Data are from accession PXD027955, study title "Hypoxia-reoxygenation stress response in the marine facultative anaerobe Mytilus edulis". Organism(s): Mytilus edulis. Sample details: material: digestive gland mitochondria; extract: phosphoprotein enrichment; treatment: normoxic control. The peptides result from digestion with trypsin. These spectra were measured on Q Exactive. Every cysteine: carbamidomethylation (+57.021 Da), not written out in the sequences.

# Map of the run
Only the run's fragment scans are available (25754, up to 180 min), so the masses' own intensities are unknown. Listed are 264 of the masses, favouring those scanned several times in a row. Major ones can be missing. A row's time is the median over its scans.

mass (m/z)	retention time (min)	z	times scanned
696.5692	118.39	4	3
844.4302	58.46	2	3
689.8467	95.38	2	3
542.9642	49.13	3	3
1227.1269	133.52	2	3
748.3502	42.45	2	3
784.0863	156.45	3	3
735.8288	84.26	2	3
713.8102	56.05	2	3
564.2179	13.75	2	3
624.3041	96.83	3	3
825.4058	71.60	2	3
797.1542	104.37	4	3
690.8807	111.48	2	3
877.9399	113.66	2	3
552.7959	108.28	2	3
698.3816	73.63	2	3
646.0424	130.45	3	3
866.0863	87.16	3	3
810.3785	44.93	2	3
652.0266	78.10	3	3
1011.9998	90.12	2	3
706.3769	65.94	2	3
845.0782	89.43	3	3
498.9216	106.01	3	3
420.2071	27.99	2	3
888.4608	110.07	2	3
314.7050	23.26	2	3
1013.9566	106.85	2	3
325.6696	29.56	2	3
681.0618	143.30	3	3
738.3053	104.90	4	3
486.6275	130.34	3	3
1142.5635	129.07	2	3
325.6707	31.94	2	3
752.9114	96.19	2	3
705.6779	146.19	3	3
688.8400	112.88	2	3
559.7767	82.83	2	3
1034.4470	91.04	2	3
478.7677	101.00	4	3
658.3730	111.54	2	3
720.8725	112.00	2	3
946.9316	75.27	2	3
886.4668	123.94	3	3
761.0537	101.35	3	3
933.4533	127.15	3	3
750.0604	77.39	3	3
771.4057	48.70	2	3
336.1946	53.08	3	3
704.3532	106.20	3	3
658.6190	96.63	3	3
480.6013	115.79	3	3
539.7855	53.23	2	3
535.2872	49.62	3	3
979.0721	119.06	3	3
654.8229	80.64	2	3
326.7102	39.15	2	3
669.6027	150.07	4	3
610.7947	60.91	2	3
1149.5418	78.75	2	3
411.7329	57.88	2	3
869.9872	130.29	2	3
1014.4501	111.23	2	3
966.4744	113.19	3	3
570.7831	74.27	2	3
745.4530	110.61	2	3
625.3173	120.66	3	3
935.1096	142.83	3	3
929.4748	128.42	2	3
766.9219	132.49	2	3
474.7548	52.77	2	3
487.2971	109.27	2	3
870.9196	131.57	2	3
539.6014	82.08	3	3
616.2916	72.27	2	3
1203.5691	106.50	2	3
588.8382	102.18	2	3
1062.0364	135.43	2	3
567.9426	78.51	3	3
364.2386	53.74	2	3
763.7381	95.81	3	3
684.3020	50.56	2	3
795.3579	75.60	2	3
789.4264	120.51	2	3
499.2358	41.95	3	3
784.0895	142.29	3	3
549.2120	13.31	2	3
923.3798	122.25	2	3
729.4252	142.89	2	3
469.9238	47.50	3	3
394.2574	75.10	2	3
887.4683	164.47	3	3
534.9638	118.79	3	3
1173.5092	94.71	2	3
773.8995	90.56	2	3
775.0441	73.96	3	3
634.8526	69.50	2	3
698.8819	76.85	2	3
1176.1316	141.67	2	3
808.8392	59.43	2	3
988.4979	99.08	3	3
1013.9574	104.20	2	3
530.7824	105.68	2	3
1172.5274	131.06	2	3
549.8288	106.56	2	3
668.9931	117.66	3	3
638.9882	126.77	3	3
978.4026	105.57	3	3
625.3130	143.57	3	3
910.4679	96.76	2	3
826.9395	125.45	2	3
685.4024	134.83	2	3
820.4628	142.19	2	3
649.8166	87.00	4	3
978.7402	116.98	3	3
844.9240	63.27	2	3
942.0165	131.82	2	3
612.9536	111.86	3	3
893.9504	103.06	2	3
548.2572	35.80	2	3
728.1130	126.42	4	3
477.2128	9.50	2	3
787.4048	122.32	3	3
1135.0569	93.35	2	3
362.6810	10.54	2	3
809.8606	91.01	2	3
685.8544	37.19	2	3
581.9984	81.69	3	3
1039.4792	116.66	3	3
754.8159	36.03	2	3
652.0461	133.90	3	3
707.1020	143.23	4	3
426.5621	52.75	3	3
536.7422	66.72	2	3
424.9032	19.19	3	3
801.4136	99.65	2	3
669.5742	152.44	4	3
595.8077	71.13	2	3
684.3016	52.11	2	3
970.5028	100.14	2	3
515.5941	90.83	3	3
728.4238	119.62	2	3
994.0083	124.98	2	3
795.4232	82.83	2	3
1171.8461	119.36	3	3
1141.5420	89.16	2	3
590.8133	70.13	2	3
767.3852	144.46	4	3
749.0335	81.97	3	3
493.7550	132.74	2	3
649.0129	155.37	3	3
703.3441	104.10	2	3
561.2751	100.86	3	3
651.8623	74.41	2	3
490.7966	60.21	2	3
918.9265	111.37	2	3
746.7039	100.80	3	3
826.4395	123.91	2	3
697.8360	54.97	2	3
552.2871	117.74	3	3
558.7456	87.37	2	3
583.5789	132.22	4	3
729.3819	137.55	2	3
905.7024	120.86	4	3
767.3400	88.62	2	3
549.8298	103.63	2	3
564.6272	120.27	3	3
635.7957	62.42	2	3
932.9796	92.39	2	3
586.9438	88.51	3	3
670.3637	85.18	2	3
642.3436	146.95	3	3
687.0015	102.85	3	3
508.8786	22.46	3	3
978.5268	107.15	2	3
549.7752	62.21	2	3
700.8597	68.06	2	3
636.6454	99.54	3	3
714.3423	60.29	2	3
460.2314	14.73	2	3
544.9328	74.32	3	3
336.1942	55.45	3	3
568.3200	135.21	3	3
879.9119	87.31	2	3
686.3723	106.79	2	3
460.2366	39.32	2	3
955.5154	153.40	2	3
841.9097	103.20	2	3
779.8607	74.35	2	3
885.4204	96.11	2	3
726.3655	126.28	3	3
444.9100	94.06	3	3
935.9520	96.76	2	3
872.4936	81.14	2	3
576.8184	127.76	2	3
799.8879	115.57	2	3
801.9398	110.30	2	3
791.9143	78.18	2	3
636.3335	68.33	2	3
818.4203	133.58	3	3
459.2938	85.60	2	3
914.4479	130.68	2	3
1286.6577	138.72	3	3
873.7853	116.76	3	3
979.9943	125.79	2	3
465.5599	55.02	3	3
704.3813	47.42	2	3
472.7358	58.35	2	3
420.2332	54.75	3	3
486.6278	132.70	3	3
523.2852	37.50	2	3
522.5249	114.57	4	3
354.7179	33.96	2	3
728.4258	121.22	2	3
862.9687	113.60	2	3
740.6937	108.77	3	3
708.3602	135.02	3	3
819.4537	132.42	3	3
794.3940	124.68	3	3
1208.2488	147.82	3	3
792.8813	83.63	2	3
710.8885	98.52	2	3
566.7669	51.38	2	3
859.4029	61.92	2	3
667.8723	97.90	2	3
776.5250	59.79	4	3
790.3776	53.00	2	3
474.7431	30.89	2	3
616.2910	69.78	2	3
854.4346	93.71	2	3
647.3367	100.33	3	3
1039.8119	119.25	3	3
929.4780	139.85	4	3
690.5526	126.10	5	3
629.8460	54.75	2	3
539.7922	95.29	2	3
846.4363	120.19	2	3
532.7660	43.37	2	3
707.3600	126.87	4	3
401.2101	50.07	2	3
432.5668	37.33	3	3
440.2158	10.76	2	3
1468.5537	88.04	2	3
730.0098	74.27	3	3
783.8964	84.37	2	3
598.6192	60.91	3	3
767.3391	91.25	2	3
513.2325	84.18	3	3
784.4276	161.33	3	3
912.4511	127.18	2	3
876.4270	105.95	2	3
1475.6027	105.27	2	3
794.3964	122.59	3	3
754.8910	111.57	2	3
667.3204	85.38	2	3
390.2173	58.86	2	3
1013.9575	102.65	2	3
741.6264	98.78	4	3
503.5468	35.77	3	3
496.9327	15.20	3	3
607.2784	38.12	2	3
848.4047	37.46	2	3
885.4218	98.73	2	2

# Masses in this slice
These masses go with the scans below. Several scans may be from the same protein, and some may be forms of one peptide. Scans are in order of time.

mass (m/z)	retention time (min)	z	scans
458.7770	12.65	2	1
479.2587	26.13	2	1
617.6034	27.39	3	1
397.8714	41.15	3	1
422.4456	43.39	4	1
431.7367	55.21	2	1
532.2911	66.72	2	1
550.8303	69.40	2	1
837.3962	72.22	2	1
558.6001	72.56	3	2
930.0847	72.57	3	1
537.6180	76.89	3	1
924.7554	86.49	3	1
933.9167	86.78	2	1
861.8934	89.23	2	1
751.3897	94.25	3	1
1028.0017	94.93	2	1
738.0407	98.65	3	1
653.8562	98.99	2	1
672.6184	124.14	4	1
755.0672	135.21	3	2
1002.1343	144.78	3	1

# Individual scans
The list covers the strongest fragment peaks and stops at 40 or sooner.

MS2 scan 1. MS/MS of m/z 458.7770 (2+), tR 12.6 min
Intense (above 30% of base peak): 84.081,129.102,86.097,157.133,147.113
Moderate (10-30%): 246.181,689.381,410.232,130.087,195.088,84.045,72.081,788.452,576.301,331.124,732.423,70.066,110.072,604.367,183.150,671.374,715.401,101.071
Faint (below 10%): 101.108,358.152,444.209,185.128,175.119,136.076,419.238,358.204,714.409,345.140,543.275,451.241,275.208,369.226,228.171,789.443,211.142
Putative peptide: KVLSQDVK (confidence 99%)
Protein: RDX (MEDL_36806, A0A8S3T3C9)
Annotated peaks:
y1	147.11
y2	246.18
y5	576.30
y6	689.38
y7	788.45
b2	228.17
b6	671.37
y1-18	129.10
y1-17	130.09
b2-17	211.14
a1	101.11
SQD internal	331.12
LSQD internal	444.21
imm V	72.08
imm Q-17	84.05
imm K-17	84.08
imm L/I	86.10
imm Q	101.07

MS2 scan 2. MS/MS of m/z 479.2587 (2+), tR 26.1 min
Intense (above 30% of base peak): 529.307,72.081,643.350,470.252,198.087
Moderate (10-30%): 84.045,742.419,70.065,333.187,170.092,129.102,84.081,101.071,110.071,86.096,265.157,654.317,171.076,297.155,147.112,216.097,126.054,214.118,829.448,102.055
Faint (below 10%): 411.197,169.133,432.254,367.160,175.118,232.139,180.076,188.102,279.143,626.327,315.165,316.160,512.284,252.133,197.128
Putative peptide: QSVNPVTGR (confidence 99%)
Protein: Synembryn-A (MEDL_45768, A0A8S3TNJ0)
Annotated peaks:
y1	175.12
y2	232.14
y3	333.19
y4	432.25
y5	529.31
y5(2+)	265.16
y6	643.35
y7	742.42
y8	829.45
b2	216.10
b3	315.17
y3-17	316.16
y5-17	512.28
y6-17	626.33
b2-18	198.09
b3-18	297.16
b4-18	411.20
a1	101.07
a2	188.10
p-18(2+)	470.25
PV-28 internal	169.13
PV internal	197.13
VN internal	214.12
imm P	70.07
imm V	72.08
imm Q-17	84.05

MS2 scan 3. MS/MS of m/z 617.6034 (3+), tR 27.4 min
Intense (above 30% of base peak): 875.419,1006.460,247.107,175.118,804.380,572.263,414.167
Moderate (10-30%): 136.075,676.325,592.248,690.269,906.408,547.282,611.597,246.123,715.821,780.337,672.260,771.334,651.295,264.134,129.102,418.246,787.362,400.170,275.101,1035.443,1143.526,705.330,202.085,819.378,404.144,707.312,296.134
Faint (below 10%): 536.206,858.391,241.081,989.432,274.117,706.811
Putative peptide: QYEESAHMAQEEKDR (confidence 99%)
Protein: RDX (MEDL_36806, A0A8S3T3C9)
Annotated peaks:
y1	175.12
y3	418.25
y4	547.28
y5	676.33
y6	804.38
y7	875.42
y8	1006.46
y9	1143.53
y9(2+)	572.26
y11(2+)	651.30
y12(2+)	715.82
y13(2+)	780.34
y6-17	787.36
y7-17	858.39
y8-17	989.43
y12-18(2+)	706.81
y12-17(2+)	707.31
y13-18(2+)	771.33
b2-18	274.12
b2-17	275.10
b3-17	404.14
b6-18	690.27
b7-18(2+)	414.17
a2	264.13
p-18(3+)	611.60
SAH internal	296.13
imm Y	136.08

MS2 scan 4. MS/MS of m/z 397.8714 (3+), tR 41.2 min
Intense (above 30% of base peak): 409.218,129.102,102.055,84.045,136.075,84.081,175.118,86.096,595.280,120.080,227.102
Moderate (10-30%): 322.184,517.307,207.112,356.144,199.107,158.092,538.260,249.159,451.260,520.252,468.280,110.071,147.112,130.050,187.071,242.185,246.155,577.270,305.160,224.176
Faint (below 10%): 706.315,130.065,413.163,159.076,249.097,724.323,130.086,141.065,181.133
Putative peptide: KLPEEGESFR (confidence 99%)
Protein: Synembryn-A (MEDL_45768, A0A8S3TNJ0)
Annotated peaks:
y1	175.12
y2	322.18
y3	409.22
y4	538.26
y5	595.28
y6	724.32
b2	242.19
b4	468.28
y1-17	158.09
y2-17	305.16
y4-18	520.25
y5-18	577.27
y6-18	706.32
b2-18	224.18
EG-28 internal	159.08
EG internal	187.07
PE-28 internal	199.11
PE internal	227.10
PEE internal	356.14
PEEG internal	413.16
imm E-18	84.05
imm K-17	84.08
imm L/I	86.10
imm E	102.06
imm F	120.08

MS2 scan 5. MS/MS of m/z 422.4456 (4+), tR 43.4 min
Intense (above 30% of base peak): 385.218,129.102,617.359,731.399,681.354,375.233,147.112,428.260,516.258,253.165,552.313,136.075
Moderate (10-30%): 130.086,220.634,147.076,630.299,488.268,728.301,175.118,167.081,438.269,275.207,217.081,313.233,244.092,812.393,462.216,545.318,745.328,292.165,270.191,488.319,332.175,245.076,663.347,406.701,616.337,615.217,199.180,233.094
Putative peptide: LRDMNDEMENYKK as its M+1 isotope (confidence 99%)
Protein: RDX (MEDL_36806, A0A8S3T3C9)
Annotated peaks:
y1	147.11
y2	275.21
y3	438.27
y4	552.31
y5	681.35
y6	812.39
y6(2+)	406.70
b2	270.19
b3	385.22
b4	516.26
b5	630.30
b6	745.33
y1-18	129.10
y1-17	130.09
y5-18	663.35
y5-18(2+)	332.18
y7-18(2+)	462.22
b2-17	253.17
b6-17	728.30
DE-28 internal	217.08
EN internal	244.09
DE internal	245.08
YK internal	292.17
imm Y	136.08

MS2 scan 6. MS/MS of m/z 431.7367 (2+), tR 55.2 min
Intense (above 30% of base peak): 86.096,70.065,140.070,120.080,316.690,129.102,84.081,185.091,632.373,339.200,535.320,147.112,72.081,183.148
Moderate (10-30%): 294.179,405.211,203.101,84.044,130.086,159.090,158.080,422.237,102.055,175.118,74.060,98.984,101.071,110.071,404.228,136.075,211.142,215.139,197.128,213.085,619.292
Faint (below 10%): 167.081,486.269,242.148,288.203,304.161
Putative peptide: ETPLQFK (confidence 99%)
Protein: RDX (MEDL_36806, A0A8S3T3C9)
Annotated peaks:
y1	147.11
y2	294.18
y3	422.24
y4	535.32
y5	632.37
y5(2+)	316.69
y1-18	129.10
y1-17	130.09
y3-18	404.23
y3-17	405.21
b2-18	213.09
a1	102.06
a2	203.10
PL-28 internal	183.15
PL internal	211.14
LQ internal	242.15
PLQ internal	339.20
PLQF internal	486.27
imm P	70.07
imm T	74.06
imm E-18	84.04
imm K-17	84.08
imm L/I	86.10
imm Q	101.07
imm F	120.08

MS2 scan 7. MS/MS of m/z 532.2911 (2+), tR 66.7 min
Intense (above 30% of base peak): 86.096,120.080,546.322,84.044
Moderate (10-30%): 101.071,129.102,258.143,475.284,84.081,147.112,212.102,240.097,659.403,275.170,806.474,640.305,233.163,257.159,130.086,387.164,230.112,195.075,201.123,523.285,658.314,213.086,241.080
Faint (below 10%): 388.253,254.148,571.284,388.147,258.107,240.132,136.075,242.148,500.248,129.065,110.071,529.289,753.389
Putative peptide: QEFIASLQK (confidence 99%)
Protein: Synembryn-A (MEDL_45768, A0A8S3TNJ0)
Annotated peaks:
y1	147.11
y2	275.17
y3	388.25
y4	475.28
y5	546.32
y6	659.40
y7	806.47
b2	258.11
y1-18	129.10
y1-17	130.09
y2-18	257.16
y2-17	258.14
y5-17	529.29
b2-18	240.10
b2-17	241.08
b3-18	387.16
b3-17	388.15
b4-18	500.25
b5-18	571.28
b6-18	658.31
a1	101.07
a2	230.11
p-18(2+)	523.29
SL internal	201.12
LQ internal	242.15
imm E-18	84.04
imm K-17	84.08
imm L/I	86.10
imm F	120.08

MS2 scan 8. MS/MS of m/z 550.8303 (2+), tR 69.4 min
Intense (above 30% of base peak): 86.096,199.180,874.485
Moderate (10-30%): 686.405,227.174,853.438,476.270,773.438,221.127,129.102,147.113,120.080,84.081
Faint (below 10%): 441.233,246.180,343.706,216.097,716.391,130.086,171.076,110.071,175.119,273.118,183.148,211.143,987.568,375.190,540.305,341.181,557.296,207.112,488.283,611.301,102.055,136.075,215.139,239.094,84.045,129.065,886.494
Putative peptide: LLTSPITEVK (confidence 99%)
Protein: Synembryn-A (MEDL_45768, A0A8S3TNJ0)
Annotated peaks:
y1	147.11
y2	246.18
y4	476.27
y6	686.41
y6(2+)	343.71
y7	773.44
y8	874.49
y9	987.57
b2	227.17
y1-18	129.10
y1-17	130.09
a2	199.18
PI-28 internal	183.15
PI internal	211.14
LT internal	215.14
PITE internal	441.23
imm E-18	84.05
imm K-17	84.08
imm L/I	86.10
imm E	102.06

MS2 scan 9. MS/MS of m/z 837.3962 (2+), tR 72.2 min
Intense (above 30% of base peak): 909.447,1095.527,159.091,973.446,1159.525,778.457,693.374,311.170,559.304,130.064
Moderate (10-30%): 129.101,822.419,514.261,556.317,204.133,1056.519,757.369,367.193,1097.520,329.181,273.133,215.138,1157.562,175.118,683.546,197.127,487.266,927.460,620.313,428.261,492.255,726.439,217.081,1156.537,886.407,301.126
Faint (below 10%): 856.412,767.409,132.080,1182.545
Putative peptide: ITNWWSEHQGM(ox)LR (confidence 99%)
Protein: RDX (MEDL_36806, A0A8S3T3C9)
Annotated peaks:
y1	175.12
y4	492.26
y5	620.31
y6	757.37
y7	886.41
y8	973.45
y9	1159.53
b2	215.14
b3	329.18
b9	1182.55
y4-64	428.26
y5-64	556.32
y6-64	693.37
y7-64	822.42
y8-64	909.45
y9-64	1095.53
b2-18	197.13
b3-18	311.17
imm W	159.09

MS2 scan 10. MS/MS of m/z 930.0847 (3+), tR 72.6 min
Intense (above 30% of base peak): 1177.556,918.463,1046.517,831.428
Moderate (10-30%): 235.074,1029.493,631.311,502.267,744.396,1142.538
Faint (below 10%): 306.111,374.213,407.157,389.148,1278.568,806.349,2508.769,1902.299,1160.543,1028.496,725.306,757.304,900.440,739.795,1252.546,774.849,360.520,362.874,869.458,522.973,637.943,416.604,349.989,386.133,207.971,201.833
Putative peptide: SM(ox)ATLEEKESEM(ox)NVMQSSLEQAQR (confidence 90%)
Protein: RDX (MEDL_36806, A0A8S3T3C9)
Annotated peaks:
y3	374.21
y4	502.27
y5	631.31
y6	744.40
y7	831.43
y8	918.46
y9	1046.52
y10	1177.56
b2	235.07
b3	306.11
b4	407.16
b14(2+)	806.35
y8-18	900.44
y9-17	1029.49
b4-18	389.15

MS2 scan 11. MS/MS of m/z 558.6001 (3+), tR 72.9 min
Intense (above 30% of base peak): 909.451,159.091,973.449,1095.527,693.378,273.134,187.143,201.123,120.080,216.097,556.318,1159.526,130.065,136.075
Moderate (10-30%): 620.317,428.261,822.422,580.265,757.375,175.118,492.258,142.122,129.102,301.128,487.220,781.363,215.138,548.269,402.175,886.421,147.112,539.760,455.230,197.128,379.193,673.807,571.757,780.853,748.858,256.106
Same neutral mass as scan 9, in a different charge state. Shared peaks include that scan's b2, y1, y4, y5, y6, y7, y8 and y9.
Putative peptide: ITNWWSEHQGM(ox)LR (confidence 99%)
Protein: RDX (MEDL_36806, A0A8S3T3C9)
Annotated peaks:
y1	175.12
y4	492.26
y5	620.32
y6	757.38
y6(2+)	379.19
y7	886.42
y8	973.45
y9	1159.53
y9(2+)	580.27
y11(3+)	487.22
y12(2+)	780.85
b2	215.14
y4-64	428.26
y5-64	556.32
y6-64	693.38
y7-64	822.42
y8-64	909.45
y9-64	1095.53
y9-64(2+)	548.27
y9-17(2+)	571.76
y12-64(2+)	748.86
b2-18	197.13
a2	187.14
TNW internal	402.18
imm W	159.09

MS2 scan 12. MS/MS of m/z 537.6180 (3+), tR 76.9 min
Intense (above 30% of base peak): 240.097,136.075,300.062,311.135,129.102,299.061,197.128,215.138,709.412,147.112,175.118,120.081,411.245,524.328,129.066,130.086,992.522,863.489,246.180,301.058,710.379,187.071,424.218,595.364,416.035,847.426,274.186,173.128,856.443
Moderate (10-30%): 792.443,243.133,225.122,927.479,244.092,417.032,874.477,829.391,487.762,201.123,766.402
Putative peptide: EQALIEAM(ox)NAIHVR (confidence 99%)
Protein: RDX (MEDL_36806, A0A8S3T3C9)
Annotated peaks:
y1	175.12
y2	274.19
y3	411.25
y4	524.33
y5	595.36
y6	709.41
y7	856.44
y8	927.48
y7-64	792.44
y9-64	992.52
b2-18	240.10
b3-18	311.14
b4-18	424.22

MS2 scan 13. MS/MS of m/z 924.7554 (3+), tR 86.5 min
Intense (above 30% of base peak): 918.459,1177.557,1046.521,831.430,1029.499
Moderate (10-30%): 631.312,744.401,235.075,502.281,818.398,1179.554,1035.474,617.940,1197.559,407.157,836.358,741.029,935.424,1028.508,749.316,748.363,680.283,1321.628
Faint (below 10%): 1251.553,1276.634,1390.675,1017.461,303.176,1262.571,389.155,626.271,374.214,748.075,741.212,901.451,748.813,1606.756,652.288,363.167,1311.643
Relative to scan 10, this peptide measures about 15.99 Da lighter. Shared peaks include that scan's b4, y3, y5, y6, y7, y8, y9 and y10.
Putative peptide: SM(ox)ATLEEKESEMNVMQSSLEQAQR (confidence 99%)
Protein: RDX (MEDL_36806, A0A8S3T3C9)
Annotated peaks:
y2	303.18
y3	374.21
y4	502.28
y5	631.31
y6	744.40
y7	831.43
y8	918.46
y9	1046.52
y10	1177.56
y11	1276.63
y12	1390.68
b2	235.08
b4	407.16
b9	1035.47
b11	1251.55
b11(2+)	626.27
b13(2+)	748.81
y8-17	901.45
y9-18	1028.51
y9-17	1029.50
b4-18	389.16
b9-18	1017.46

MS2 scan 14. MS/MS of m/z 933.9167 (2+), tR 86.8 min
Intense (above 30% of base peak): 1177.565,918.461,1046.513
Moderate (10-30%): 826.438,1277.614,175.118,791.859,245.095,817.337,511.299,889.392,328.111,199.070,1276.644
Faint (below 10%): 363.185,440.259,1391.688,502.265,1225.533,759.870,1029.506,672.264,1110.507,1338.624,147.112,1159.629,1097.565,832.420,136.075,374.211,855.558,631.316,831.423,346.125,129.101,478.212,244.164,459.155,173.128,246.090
Relative to scan 13, this peptide measures about 905.43 Da lighter. Shared peaks include scan 13's y3, y5, y7, y8, y9, y10 and y11. Shifted by that mass: that scan's b11 to 346.13 (b3 here).
Putative peptide: ESEMNVMQSSLEQAQR (confidence 99%)
Protein: RDX (MEDL_36806, A0A8S3T3C9)
Annotated peaks:
y1	175.12
y3	374.21
y4	502.27
y5	631.32
y7	831.42
y8	918.46
y9	1046.51
y10	1177.57
y11	1276.64
b3	346.13
y9-17	1029.51
b2-18	199.07
b3-18	328.11
b4-18	459.16
b6-18	672.26
MN internal	246.09

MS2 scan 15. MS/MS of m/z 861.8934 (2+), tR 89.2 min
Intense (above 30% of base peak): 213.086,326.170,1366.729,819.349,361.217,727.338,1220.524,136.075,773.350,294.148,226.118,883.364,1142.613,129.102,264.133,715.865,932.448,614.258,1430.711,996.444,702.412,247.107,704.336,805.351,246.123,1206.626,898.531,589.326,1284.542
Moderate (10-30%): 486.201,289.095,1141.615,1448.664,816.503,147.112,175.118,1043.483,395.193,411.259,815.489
Putative peptide: IPDLCQIDSCNLM(ox)K (confidence 99%)
Protein: EXOG (MEDL_36717, A0A8S3SSQ1)
Annotated peaks:
y1	147.11
y2	294.15
y7	883.36
y8	996.44
y10	1284.54
y13(2+)	805.35
b3	326.17
b6	727.34
y1-18	129.10
y6-64	704.34
y8-64	932.45
y13-64(2+)	773.35
PDLC internal	486.20
PDLCQ internal	614.26

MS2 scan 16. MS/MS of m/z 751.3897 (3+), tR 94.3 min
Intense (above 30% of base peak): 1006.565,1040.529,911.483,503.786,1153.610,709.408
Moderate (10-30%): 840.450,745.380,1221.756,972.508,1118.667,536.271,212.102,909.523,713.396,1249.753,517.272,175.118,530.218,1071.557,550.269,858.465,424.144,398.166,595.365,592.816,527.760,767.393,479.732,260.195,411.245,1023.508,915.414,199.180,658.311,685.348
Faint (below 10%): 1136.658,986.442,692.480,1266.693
Against scan 12, the neutral mass is about 641.32 Da heavier. Recurring here: scan 12's y1, y3, y5 and y6.
Putative peptide: DREEKEQALIEAMNAIHVR (confidence 99%)
Protein: RDX (MEDL_36806, A0A8S3T3C9)
Annotated peaks:
y1	175.12
y3	411.25
y5	595.37
y6	709.41
y7	840.45
y8	911.48
y9	1040.53
y10	1153.61
y11	1266.69
b4	530.22
b5	658.31
b7	915.41
b8	986.44
b9(2+)	550.27
y9-17	1023.51
p-18(3+)	745.38

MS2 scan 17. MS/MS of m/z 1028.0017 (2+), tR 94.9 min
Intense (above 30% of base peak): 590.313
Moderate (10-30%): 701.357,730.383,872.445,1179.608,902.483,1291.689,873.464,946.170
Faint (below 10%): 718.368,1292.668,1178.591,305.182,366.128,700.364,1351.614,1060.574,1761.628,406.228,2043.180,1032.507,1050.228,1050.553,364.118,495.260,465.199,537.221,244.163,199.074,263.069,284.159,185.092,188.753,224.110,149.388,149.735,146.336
Putative peptide: VTTM(ox)DAELEFAIQPSTTGK (confidence 90%)
Protein: RDX (MEDL_36806, A0A8S3T3C9)
Annotated peaks:
y3	305.18
y4	406.23
y6	590.31
y7	718.37
y9	902.48
y11	1178.59
y12	1291.69
y7-18	700.36
y7-17	701.36
b3-18	284.16
PS internal	185.09
M(ox)D internal	263.07
TM(ox)D internal	364.12

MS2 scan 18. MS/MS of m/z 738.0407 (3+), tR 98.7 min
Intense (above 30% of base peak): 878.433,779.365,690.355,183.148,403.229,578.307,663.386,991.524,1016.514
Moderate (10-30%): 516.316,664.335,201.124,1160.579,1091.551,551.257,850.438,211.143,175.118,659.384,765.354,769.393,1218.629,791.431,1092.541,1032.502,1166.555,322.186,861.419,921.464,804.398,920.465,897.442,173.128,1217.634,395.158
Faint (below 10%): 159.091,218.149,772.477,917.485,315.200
Putative peptide: none found

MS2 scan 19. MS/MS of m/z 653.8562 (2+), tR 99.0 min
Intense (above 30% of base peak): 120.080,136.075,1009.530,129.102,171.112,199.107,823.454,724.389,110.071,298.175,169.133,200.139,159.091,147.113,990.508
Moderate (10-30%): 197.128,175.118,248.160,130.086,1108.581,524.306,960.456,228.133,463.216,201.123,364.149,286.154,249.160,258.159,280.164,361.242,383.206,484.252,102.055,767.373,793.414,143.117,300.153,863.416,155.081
Putative peptide: TPVWVAEYITK (confidence 99%)
Protein: EXOG (MEDL_36717, A0A8S3SSQ1)
Annotated peaks:
y1	147.11
y2	248.16
y3	361.24
y4	524.31
y6	724.39
y7	823.45
y8	1009.53
b2	199.11
b3	298.18
b4	484.25
y1-18	129.10
y1-17	130.09
b3-18	280.16
a2	171.11
PV-28 internal	169.13
PV internal	197.13
VW-28 internal	258.16
VW internal	286.15
VAE internal	300.15
AEY internal	364.15
PVW internal	383.21
VAEY internal	463.22
imm E	102.06
imm Y	136.08
imm W	159.09

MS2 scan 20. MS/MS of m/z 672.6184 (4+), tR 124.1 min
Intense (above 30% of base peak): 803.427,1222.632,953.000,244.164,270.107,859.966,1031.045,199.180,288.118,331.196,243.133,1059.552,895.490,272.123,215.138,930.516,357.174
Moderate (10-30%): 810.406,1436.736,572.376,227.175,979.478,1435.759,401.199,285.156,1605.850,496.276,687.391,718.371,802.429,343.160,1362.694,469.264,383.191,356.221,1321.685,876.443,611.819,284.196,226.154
Putative peptide: GTELLLGVDALGLNVYEKDDKLSPK (confidence 99%)
Protein: RDX (MEDL_36806, A0A8S3T3C9)
Annotated peaks:
y2	244.16
y3	331.20
y5	572.38
y6	687.39
y7	802.43
y8	930.52
y9	1059.55
y10	1222.63
y10(2+)	611.82
y11	1321.69
y12	1435.76
y12(2+)	718.37
y14	1605.85
y14(2+)	803.43
y15(2+)	859.97
y16(2+)	895.49
y17(2+)	953.00
y19(2+)	1031.05
b3	288.12
b4	401.20
y2-18	226.15
b3-18	270.11
b4-18	383.19
b5-18	496.28
LL-28 internal	199.18
EL-28 internal	215.14
LL internal	227.18
EL internal	243.13
GVD internal	272.12
LLG internal	284.20
GLN internal	285.16
GVDA internal	343.16
DALG internal	357.17

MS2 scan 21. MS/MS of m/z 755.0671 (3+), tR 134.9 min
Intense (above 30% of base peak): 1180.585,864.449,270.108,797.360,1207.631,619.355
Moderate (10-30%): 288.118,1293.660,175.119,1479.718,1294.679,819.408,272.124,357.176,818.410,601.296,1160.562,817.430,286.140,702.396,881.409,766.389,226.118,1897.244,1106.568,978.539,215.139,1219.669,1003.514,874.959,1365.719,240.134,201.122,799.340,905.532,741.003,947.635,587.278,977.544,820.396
Putative peptide: GTELLLGVDALGLNVYEKDDK as its M+1 isotope (confidence 90%)
Protein: RDX (MEDL_36806, A0A8S3T3C9)
Annotated peaks:
y6	797.36
y10	1180.59
y11	1293.66
y13	1479.72
y15(2+)	818.41
y16(2+)	874.96
b3	288.12
b3-18	270.11
GVD internal	272.12
VDA internal	286.14
DALG internal	357.18

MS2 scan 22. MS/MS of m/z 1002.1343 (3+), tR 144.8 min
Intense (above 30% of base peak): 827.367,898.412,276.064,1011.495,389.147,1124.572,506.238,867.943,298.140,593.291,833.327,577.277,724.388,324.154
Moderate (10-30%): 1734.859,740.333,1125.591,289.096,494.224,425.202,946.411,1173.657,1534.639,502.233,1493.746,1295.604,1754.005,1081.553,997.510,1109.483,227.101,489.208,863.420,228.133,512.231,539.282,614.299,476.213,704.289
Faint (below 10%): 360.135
Putative peptide: DCILSDEIYCPPETSVLLASYACQAK as its M+1 isotope (confidence 99%)
Protein: RDX (MEDL_36806, A0A8S3T3C9)
Annotated peaks:
y4	506.24
y5	577.28
y6	740.33
y7	827.37
y8	898.41
y9	1011.50
y10	1124.57
y16	1734.86
y16(2+)	867.94
b2	276.06
b3	389.15
b4	502.23
b6	704.29
b7	833.33
b8	946.41
b9	1109.48
y4-17	489.21
PE internal	227.10
CQ internal	289.10
PPE internal	324.15
ACQ internal	360.14
PPET internal	425.20
PPETS internal	512.23

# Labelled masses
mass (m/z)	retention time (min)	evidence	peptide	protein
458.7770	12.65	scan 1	KVLSQDVK	RDX (A0A8S3T3C9)
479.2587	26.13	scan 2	QSVNPVTGR	Synembryn-A (A0A8S3TNJ0)
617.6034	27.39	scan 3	QYEESAHMAQEEKDR	RDX (A0A8S3T3C9)
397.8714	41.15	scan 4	KLPEEGESFR	Synembryn-A (A0A8S3TNJ0)
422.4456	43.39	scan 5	LRDMNDEMENYKK as its M+1 isotope	RDX (A0A8S3T3C9)
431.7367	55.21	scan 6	ETPLQFK	RDX (A0A8S3T3C9)
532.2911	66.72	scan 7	QEFIASLQK	Synembryn-A (A0A8S3TNJ0)
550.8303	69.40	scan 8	LLTSPITEVK	Synembryn-A (A0A8S3TNJ0)
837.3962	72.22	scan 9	ITNWWSEHQGM(ox)LR	RDX (A0A8S3T3C9)
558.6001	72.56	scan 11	ITNWWSEHQGM(ox)LR	RDX (A0A8S3T3C9)
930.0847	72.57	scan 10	SM(ox)ATLEEKESEM(ox)NVMQSSLEQAQR	RDX (A0A8S3T3C9)
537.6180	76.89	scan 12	EQALIEAM(ox)NAIHVR	RDX (A0A8S3T3C9)
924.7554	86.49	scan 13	SM(ox)ATLEEKESEMNVMQSSLEQAQR	RDX (A0A8S3T3C9)
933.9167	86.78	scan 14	ESEMNVMQSSLEQAQR	RDX (A0A8S3T3C9)
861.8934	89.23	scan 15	IPDLCQIDSCNLM(ox)K	EXOG (A0A8S3SSQ1)
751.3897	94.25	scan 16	DREEKEQALIEAMNAIHVR	RDX (A0A8S3T3C9)
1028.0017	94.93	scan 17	VTTM(ox)DAELEFAIQPSTTGK	RDX (A0A8S3T3C9)
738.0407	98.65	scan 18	unknown	-
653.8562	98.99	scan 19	TPVWVAEYITK	EXOG (A0A8S3SSQ1)
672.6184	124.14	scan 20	GTELLLGVDALGLNVYEKDDKLSPK	RDX (A0A8S3T3C9)
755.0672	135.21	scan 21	GTELLLGVDALGLNVYEKDDK as its M+1 isotope	RDX (A0A8S3T3C9)
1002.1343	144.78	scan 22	DCILSDEIYCPPETSVLLASYACQAK as its M+1 isotope	RDX (A0A8S3T3C9)

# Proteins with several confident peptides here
- Scans 1, 3, 5, 6, 9, 10, 11, 12, 13, 14, 16, 17, 20, 21 and 22: 13 peptides of RDX (MEDL_36806, A0A8S3T3C9). These scans cover residues 9-27, 64-71, 73-79, 108-133, 172-184, 213-237, 365-377, 395-409 and 424-466 of its 605 residues.
- Scans 2, 4, 7 and 8: 4 peptides of Synembryn-A (MEDL_45768, A0A8S3TNJ0). These scans cover residues 45-53, 381-390, 396-405 and 468-476 of its 549 residues.
- Scans 15 and 19: 2 peptides of EXOG (MEDL_36717, A0A8S3SSQ1). These scans cover residues 72-82 and 253-266 of its 273 residues.